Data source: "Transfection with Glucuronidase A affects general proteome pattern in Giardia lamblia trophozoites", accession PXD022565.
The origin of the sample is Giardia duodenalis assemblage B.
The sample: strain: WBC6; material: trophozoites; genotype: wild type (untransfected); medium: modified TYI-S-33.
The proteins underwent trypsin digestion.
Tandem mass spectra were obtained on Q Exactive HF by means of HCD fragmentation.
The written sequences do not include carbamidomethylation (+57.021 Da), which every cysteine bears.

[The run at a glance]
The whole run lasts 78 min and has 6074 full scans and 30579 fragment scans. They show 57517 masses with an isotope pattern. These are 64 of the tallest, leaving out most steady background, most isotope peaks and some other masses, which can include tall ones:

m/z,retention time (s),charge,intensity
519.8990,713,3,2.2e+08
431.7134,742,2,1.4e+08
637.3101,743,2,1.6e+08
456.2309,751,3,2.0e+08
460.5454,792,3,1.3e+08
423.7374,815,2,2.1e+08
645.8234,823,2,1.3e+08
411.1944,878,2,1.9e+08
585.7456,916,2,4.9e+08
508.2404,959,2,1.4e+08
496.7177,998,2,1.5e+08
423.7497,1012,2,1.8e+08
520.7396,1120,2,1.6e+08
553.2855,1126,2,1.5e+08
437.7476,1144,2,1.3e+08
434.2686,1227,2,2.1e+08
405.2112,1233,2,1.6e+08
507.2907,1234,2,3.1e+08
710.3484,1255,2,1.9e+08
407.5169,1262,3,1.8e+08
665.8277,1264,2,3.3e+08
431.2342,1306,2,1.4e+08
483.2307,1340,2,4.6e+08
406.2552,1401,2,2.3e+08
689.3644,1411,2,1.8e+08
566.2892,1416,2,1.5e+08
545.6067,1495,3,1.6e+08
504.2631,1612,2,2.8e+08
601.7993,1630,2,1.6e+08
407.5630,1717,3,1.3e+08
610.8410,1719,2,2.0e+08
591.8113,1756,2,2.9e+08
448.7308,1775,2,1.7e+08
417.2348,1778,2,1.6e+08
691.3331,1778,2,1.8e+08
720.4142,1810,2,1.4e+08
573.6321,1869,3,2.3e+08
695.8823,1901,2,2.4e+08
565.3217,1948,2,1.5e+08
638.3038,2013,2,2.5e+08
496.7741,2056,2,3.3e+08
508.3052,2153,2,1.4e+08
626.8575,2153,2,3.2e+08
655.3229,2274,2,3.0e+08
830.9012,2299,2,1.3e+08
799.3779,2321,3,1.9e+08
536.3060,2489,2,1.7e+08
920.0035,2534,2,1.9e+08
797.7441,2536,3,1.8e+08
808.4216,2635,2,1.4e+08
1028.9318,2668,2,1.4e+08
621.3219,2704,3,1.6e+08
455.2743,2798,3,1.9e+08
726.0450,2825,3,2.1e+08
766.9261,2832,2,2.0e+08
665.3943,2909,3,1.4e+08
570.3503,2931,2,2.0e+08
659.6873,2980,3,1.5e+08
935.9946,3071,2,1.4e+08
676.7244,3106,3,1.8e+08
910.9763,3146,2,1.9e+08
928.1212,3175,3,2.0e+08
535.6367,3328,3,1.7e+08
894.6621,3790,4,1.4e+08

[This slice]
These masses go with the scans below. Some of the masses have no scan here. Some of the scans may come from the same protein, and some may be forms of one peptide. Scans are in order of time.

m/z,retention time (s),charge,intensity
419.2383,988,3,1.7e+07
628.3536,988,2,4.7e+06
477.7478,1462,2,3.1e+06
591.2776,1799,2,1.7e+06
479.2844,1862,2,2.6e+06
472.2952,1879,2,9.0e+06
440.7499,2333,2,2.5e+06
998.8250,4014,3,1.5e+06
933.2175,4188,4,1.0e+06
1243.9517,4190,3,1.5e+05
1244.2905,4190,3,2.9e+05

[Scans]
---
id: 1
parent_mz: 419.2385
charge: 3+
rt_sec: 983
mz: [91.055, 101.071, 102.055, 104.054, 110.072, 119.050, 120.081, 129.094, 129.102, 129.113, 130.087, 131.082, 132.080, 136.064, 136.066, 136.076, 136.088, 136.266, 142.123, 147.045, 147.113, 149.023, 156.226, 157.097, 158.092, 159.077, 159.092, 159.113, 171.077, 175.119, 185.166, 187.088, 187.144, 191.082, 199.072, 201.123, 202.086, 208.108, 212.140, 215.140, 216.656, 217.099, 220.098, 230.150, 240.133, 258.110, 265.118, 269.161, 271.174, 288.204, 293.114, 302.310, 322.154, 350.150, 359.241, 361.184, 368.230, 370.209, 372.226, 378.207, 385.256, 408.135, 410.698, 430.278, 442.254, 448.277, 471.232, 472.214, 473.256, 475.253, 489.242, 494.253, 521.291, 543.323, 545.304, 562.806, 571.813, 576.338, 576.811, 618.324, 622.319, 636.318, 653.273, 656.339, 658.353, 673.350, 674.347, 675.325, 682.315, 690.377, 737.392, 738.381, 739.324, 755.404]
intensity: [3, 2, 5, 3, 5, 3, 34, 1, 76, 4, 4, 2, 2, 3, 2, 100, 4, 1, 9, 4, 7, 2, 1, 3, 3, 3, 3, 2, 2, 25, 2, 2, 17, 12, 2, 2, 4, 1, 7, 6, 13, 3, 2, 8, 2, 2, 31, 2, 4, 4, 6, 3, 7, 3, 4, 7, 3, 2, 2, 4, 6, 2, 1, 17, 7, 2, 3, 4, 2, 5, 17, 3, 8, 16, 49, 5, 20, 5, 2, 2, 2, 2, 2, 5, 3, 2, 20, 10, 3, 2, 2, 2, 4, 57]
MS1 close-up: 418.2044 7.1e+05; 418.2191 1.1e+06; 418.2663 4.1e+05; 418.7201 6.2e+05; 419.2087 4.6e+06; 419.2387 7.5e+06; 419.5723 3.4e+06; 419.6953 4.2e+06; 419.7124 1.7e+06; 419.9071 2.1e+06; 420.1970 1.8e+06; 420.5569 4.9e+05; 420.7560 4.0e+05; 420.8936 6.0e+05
Sequence: ITGTKPDGTPIR [firm]
Source protein: PPi-type phosphoenolpyruvate carboxykinase lobe 2 domain-containing protein (QR46_1207, A0A132NXJ2)
Interpreted peaks: 175.119 is y1; 288.204 is y2; 385.256 is y3; 543.323 is y5; 658.353 is y6; 755.404 is y7; 378.207 is y7²⁺; 442.254 is y8²⁺; 521.291 is y10²⁺; 571.813 is y11²⁺; 215.140 is b2; 158.092 is y1-NH3; 271.174 is y2-NH3; 368.230 is y3-NH3; 737.392 is y7-H2O; 738.381 is y7-NH3; 562.806 is y11-H2O²⁺; 187.144 is a2; 129.113 is immonium R

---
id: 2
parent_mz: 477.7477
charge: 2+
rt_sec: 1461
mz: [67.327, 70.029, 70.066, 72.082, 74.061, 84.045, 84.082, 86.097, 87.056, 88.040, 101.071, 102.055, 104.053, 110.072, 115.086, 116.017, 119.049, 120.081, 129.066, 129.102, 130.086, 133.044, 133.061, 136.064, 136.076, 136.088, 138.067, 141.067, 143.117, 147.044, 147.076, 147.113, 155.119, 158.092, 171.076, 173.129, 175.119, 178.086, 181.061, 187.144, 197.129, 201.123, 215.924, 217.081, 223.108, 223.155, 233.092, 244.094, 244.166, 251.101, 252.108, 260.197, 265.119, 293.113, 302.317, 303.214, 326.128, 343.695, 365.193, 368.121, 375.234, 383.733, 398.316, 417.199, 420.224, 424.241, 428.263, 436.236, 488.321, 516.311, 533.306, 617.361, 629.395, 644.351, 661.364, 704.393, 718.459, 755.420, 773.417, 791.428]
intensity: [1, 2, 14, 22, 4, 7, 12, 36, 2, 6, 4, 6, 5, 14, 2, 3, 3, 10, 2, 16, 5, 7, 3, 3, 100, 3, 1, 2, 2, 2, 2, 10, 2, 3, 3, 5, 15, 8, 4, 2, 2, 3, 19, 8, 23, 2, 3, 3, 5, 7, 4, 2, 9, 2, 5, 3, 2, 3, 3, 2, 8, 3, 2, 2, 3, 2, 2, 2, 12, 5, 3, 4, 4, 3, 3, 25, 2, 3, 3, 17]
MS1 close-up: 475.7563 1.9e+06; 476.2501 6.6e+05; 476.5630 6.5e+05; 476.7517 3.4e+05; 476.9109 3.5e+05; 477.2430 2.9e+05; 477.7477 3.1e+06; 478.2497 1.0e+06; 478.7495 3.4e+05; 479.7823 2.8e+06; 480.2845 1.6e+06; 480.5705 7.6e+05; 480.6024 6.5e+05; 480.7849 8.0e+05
Sequence: YSSEISLR [firm]
Source protein: PPi-type phosphoenolpyruvate carboxykinase lobe 2 domain-containing protein (QR46_1207, A0A132NXJ2)
Interpreted peaks: 175.119 is y1; 375.234 is y3; 488.321 is y4; 617.361 is y5; 704.393 is y6; 791.428 is y7; 251.101 is b2; 158.092 is y1-NH3; 343.695 is y6-H2O²⁺; 773.417 is y7-H2O; 233.092 is b2-H2O; 223.108 is a2; 173.129 is internal IS-CO; 201.123 is internal IS; 217.081 is internal SE; 417.199 is internal SSEI; 84.045 is immonium E-H2O; 86.097 is immonium L/I; 102.055 is immonium E; 136.076 is immonium Y

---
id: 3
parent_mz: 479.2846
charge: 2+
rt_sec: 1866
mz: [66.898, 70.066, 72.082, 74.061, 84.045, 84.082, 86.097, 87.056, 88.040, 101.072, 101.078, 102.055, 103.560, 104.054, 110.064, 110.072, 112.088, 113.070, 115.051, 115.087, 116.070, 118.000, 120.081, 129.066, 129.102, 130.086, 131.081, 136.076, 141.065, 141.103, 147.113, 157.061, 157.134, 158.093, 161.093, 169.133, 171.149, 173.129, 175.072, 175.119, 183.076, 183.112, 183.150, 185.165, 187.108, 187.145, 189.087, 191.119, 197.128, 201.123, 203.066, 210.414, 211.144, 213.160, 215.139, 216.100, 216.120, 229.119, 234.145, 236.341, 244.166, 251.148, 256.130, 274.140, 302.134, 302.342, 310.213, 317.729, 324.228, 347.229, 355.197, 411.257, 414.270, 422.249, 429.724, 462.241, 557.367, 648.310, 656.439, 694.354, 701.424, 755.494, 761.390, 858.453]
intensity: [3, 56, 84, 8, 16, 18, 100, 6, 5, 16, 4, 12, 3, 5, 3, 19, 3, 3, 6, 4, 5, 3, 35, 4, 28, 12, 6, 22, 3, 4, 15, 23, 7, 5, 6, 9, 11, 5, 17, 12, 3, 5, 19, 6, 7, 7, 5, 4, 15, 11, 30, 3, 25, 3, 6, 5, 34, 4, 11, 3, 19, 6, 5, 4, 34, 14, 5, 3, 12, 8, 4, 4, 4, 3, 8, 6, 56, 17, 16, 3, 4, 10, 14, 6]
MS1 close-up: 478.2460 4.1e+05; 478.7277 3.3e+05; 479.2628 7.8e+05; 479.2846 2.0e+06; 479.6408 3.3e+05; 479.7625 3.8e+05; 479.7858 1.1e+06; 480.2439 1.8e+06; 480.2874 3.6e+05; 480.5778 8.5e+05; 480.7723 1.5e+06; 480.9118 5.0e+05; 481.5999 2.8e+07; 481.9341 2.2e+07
Sequence: SDVVPLISK [firm]
Interpreted peaks: 147.113 is y1; 234.145 is y2; 347.229 is y3; 557.367 is y5; 656.439 is y6; 203.066 is b2; 302.134 is b3; 129.102 is y1-H2O; 130.086 is y1-NH3; 175.072 is a2; 274.140 is a3; 169.133 is internal VP-CO; 173.129 is internal IS-CO; 183.112 is internal IS-H2O; 183.150 is internal PL-CO; 197.128 is internal VP; 201.123 is internal IS; 211.144 is internal PL; 310.213 is internal VPL; 324.228 is internal PLI; 70.066 is immonium P; 72.082 is immonium V; 84.082 is immonium K-NH3; 86.097 is immonium L/I; 88.040 is immonium D

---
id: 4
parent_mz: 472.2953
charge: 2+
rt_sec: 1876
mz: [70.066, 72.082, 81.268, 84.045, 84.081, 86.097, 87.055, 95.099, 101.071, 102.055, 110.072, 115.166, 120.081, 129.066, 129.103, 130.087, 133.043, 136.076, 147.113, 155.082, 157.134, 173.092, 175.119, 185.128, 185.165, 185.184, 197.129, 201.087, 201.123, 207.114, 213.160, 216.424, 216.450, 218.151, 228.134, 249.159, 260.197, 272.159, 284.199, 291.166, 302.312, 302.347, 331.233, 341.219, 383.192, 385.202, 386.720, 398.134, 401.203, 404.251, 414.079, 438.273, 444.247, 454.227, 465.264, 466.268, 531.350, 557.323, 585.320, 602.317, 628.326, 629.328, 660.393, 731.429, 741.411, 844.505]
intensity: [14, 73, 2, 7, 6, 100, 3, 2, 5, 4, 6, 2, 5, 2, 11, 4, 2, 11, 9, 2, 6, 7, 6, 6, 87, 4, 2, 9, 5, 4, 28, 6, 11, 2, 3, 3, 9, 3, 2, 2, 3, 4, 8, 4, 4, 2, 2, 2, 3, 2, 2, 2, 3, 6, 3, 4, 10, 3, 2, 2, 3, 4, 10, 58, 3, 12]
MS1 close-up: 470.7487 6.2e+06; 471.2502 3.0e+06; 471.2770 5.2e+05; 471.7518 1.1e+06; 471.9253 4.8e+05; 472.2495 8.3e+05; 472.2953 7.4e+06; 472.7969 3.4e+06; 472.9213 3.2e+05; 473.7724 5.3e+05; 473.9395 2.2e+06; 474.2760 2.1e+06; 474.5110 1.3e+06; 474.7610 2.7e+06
Sequence: VLAESLALK [firm]
Source protein: PPi-type phosphoenolpyruvate carboxykinase lobe 2 domain-containing protein (QR46_1207, A0A132NXJ2)
Interpreted peaks: 147.113 is y1; 260.197 is y2; 331.233 is y3; 531.350 is y5; 660.393 is y6; 731.429 is y7; 213.160 is b2; 284.199 is b3; 129.103 is y1-H2O; 130.087 is y1-NH3; 185.165 is a2; 157.134 is internal LA-CO; 173.092 is internal AE-CO; 185.128 is internal LA; 201.087 is internal AE; 201.123 is internal SL; 272.159 is internal SLA; 401.203 is internal LAES; 72.082 is immonium V; 84.045 is immonium E-H2O; 84.081 is immonium K-NH3; 86.097 is immonium L/I; 102.055 is immonium E

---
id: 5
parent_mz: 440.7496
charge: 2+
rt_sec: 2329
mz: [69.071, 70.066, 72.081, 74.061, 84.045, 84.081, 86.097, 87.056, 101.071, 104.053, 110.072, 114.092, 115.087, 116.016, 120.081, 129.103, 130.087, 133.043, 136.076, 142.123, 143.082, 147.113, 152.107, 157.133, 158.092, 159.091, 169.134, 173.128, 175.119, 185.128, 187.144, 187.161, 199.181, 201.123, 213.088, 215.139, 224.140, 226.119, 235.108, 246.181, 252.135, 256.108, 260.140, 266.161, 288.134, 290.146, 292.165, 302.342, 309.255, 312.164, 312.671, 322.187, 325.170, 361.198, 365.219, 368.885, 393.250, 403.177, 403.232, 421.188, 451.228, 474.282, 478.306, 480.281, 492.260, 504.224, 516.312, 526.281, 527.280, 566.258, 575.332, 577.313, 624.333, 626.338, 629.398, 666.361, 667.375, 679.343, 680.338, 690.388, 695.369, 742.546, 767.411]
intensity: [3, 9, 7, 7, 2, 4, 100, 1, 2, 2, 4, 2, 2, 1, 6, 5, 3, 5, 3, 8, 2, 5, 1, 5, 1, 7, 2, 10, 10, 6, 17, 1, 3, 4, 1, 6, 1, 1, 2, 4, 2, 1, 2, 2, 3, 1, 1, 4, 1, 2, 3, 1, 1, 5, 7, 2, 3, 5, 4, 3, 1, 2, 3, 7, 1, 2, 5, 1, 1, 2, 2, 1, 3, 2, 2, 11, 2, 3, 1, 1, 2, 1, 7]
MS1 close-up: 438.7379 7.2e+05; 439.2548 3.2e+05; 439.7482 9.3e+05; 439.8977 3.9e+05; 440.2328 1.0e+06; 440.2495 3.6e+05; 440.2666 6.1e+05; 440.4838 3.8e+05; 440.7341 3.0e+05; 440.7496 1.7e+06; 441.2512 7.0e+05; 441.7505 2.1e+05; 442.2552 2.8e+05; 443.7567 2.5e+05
Sequence: ITWSFVK [firm]
Source protein: PPi-type phosphoenolpyruvate carboxykinase lobe 2 domain-containing protein (QR46_1207, A0A132NXJ2)
Interpreted peaks: 147.113 is y1; 246.181 is y2; 393.250 is y3; 480.281 is y4; 666.361 is y5; 767.411 is y6; 215.139 is b2; 129.103 is y1-H2O; 130.087 is y1-NH3; 325.170 is y5-NH3²⁺; 187.144 is a2; 235.108 is internal SF; 260.140 is internal TW-CO; 288.134 is internal TW; 403.177 is internal WSF-H2O; 421.188 is internal WSF; 72.081 is immonium V; 74.061 is immonium T; 84.081 is immonium K-NH3; 86.097 is immonium L/I; 120.081 is immonium F; 159.091 is immonium W

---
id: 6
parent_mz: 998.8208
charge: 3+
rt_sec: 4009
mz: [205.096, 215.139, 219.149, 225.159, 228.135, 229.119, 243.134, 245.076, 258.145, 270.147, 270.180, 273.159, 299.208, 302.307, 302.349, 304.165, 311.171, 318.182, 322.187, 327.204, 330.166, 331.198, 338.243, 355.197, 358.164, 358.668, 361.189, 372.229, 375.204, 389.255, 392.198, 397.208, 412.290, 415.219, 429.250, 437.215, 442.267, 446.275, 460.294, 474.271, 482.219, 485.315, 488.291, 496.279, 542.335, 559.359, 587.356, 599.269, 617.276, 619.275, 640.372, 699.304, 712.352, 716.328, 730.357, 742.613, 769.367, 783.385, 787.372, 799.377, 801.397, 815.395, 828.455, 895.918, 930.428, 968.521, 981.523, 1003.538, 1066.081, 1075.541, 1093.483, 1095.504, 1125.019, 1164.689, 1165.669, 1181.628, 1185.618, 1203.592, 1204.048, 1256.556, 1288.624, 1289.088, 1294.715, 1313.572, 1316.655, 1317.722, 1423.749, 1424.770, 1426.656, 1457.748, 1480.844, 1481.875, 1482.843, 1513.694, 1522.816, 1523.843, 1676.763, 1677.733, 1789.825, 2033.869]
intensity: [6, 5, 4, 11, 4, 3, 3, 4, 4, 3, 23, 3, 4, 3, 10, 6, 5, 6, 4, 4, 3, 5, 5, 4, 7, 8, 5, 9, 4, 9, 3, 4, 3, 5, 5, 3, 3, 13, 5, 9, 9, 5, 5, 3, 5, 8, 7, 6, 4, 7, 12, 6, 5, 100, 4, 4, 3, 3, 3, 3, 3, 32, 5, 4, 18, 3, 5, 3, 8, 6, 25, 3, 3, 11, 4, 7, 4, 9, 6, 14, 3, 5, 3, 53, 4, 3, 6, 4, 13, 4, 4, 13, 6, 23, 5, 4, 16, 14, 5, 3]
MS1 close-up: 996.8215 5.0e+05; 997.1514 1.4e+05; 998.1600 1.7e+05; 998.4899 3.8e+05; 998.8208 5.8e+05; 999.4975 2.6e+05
Sequence: LGVFGLSATLDELYSLGYYDVPHCFR picked at isotope +2 [firm]
Interpreted peaks: 322.187 is y2; 482.219 is y3; 619.275 is y4; 716.328 is y5; 358.668 is y5²⁺; 815.395 is y6; 930.428 is y7; 1093.483 is y8; 1256.556 is y9; 1313.572 is y10; 1426.656 is y11; 1513.694 is y12; 1676.763 is y13; 1789.825 is y14; 2033.869 is y16; 1288.624 is y22²⁺; 270.180 is b3; 474.271 is b5; 587.356 is b6; 699.304 is y5-NH3; 828.455 is b9-H2O; 1185.618 is b12-H2O; 446.275 is a5; 559.359 is a6; 205.096 is internal FG; 215.139 is internal TL; 229.119 is internal LD; 243.134 is internal EL; 245.076 is internal DE; 258.145 is internal GLS; 304.165 is internal GVF; 318.182 is internal FGL; 330.166 is internal TLD; 358.164 is internal LDE; 361.189 is internal GVFG

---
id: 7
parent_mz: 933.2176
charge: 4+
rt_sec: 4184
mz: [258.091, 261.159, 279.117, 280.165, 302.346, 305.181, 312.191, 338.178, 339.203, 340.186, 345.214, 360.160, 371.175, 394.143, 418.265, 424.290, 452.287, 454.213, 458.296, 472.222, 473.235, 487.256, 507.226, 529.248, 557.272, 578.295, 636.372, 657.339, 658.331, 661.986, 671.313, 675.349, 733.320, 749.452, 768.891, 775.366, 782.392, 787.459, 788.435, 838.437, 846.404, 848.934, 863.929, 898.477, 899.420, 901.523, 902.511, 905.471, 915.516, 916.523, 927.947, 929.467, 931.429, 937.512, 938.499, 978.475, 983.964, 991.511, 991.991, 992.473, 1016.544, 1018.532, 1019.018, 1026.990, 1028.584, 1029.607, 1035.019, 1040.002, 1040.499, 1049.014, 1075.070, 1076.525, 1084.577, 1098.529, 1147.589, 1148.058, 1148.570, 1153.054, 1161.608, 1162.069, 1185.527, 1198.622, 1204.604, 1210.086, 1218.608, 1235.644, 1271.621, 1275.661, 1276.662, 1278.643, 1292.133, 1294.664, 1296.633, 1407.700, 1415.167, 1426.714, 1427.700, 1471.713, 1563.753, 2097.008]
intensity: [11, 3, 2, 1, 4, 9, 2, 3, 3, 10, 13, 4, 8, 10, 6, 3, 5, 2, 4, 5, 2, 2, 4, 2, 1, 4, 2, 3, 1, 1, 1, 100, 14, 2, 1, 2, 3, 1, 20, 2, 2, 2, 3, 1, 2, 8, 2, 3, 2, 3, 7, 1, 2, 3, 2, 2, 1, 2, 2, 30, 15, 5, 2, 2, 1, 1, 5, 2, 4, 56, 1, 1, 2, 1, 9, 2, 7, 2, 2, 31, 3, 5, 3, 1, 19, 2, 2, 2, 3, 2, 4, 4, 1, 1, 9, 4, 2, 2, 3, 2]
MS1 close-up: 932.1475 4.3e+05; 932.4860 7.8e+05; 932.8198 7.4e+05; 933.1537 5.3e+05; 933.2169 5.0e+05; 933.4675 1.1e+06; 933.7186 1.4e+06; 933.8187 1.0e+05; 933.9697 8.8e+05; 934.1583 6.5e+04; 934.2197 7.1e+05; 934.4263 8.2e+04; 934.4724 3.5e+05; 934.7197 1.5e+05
Sequence: DGDIRPLAVFNPMHYQELPELFMDLIPCITGK [firm]
Source protein: PPi-type phosphoenolpyruvate carboxykinase lobe 2 domain-containing protein (QR46_1207, A0A132NXJ2)
Interpreted peaks: 305.181 is y3; 418.265 is y4; 578.295 is y5; 675.349 is y6; 338.178 is y6²⁺; 788.435 is y7; 901.523 is y8; 1016.544 is y9; 1147.589 is y10; 1294.664 is y11; 768.891 is y13²⁺; 938.499 is y16²⁺; 557.272 is b5; 838.437 is b8; 937.512 is b9; 1084.577 is b10; 1198.622 is b11; 1426.714 is b13; 1563.753 is b14; 782.392 is b14²⁺; 863.929 is b15²⁺; 927.947 is b16²⁺; 992.473 is b17²⁺; 661.986 is b17³⁺; 2097.008 is b18; 1049.014 is b18²⁺; 1162.069 is b20²⁺; 1218.608 is b21²⁺; 1292.133 is b22²⁺; 1415.167 is b24²⁺; 1471.713 is b25²⁺; 657.339 is y6-H2O; 658.331 is y6-NH3; 1276.662 is y11-H2O; 929.467 is y16-H2O²⁺; 1278.643 is b12-NH3; 983.964 is b17-NH3²⁺; 1040.002 is b18-H2O²⁺; 1040.499 is b18-NH3²⁺; 1153.054 is b20-H2O²⁺; 1210.086 is b21-NH3²⁺; 258.091 is internal PC; 261.159 is internal LF; 279.117 is internal FM; 340.186 is internal ELP; 360.160 is internal MDL; 371.175 is internal IPC; 394.143 is internal FMD; 472.222 is internal PCIT; 487.256 is internal PELF; 507.226 is internal LFMD; 733.320 is internal PELFMD
Further peaks fit a co-eluting peptide: AGLPIPAFSSAMTYLDMIQTEVLPTK/3 at m/z 932.15, with 339.203 is b4; 345.214 is y3; 452.287 is b5; 458.296 is y4; 787.459 is y7; 915.516 is y8; 1407.700 is b14

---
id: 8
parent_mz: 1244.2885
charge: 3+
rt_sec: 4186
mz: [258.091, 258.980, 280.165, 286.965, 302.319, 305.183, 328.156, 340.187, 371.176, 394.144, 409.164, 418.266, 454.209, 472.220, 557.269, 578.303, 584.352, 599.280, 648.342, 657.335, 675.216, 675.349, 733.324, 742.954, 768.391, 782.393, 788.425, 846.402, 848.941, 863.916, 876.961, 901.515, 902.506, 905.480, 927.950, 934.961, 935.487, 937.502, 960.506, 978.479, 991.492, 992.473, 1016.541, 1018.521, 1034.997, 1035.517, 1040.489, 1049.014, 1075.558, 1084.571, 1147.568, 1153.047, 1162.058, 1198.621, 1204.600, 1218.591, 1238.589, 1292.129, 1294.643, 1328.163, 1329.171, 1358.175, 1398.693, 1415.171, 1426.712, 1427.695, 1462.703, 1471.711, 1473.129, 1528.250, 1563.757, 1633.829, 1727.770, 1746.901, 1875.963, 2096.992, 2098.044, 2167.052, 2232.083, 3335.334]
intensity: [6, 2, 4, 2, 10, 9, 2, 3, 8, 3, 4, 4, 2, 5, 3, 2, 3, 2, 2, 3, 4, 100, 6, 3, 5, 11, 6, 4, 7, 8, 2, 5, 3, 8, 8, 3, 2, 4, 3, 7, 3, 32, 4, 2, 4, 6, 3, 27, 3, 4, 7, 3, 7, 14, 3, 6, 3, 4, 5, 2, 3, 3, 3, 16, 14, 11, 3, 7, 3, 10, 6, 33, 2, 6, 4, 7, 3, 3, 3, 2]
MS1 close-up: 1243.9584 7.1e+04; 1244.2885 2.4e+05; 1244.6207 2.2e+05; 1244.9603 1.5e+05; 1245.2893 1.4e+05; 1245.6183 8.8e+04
Sequence: DGDIRPLAVFNPMHYQELPELFMDLIPCITGK picked at isotope +1 [firm]
Source protein: PPi-type phosphoenolpyruvate carboxykinase lobe 2 domain-containing protein (QR46_1207, A0A132NXJ2)
Interpreted peaks: 305.183 is y3; 418.266 is y4; 578.303 is y5; 675.349 is y6; 788.425 is y7; 901.515 is y8; 1016.541 is y9; 1147.568 is y10; 1294.643 is y11; 1633.829 is y14; 1746.901 is y15; 1875.963 is y16; 2167.052 is y18; 557.269 is b5; 937.502 is b9; 1084.571 is b10; 1198.621 is b11; 648.342 is b12²⁺; 1426.712 is b13; 1563.757 is b14; 782.393 is b14²⁺; 863.916 is b15²⁺; 927.950 is b16²⁺; 992.473 is b17²⁺; 2096.992 is b18; 1049.014 is b18²⁺; 1162.058 is b20²⁺; 1218.591 is b21²⁺; 1292.129 is b22²⁺; 1415.171 is b24²⁺; 1471.711 is b25²⁺; 1528.250 is b26²⁺; 657.335 is y6-H2O; 1040.489 is b18-NH3²⁺; 1153.047 is b20-H2O²⁺; 1462.703 is b25-H2O²⁺; 258.091 is internal PC; 340.187 is internal ELP; 371.176 is internal IPC; 394.144 is internal FMD; 472.220 is internal PCIT; 733.324 is internal PELFMD

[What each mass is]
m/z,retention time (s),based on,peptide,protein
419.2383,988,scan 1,ITGTKPDGTPIR,PPi-type phosphoenolpyruvate carboxykinase lobe 2 domain-containing protein (A0A132NXJ2)
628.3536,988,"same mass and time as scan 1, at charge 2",ITGTKPDGTPIR,PPi-type phosphoenolpyruvate carboxykinase lobe 2 domain-containing protein (A0A132NXJ2)
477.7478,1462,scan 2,YSSEISLR,PPi-type phosphoenolpyruvate carboxykinase lobe 2 domain-containing protein (A0A132NXJ2)
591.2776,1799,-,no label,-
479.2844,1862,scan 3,SDVVPLISK,-
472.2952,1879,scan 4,VLAESLALK,PPi-type phosphoenolpyruvate carboxykinase lobe 2 domain-containing protein (A0A132NXJ2)
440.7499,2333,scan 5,ITWSFVK,PPi-type phosphoenolpyruvate carboxykinase lobe 2 domain-containing protein (A0A132NXJ2)
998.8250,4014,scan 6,LGVFGLSATLDELYSLGYYDVPHCFR picked at isotope +2,-
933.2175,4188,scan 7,DGDIRPLAVFNPMHYQELPELFMDLIPCITGK,PPi-type phosphoenolpyruvate carboxykinase lobe 2 domain-containing protein (A0A132NXJ2)
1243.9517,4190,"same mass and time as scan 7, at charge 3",DGDIRPLAVFNPMHYQELPELFMDLIPCITGK,PPi-type phosphoenolpyruvate carboxykinase lobe 2 domain-containing protein (A0A132NXJ2)
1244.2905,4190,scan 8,DGDIRPLAVFNPMHYQELPELFMDLIPCITGK picked at isotope +1,PPi-type phosphoenolpyruvate carboxykinase lobe 2 domain-containing protein (A0A132NXJ2)

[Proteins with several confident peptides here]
- Scans 1, 2, 4, 5, 7 and 8: 5 peptides of PPi-type phosphoenolpyruvate carboxykinase lobe 2 domain-containing protein (QR46_1207, A0A132NXJ2). These scans cover residues 942-953, 975-982, 1010-1041, 1149-1155 and 1297-1305 of its 1330 residues.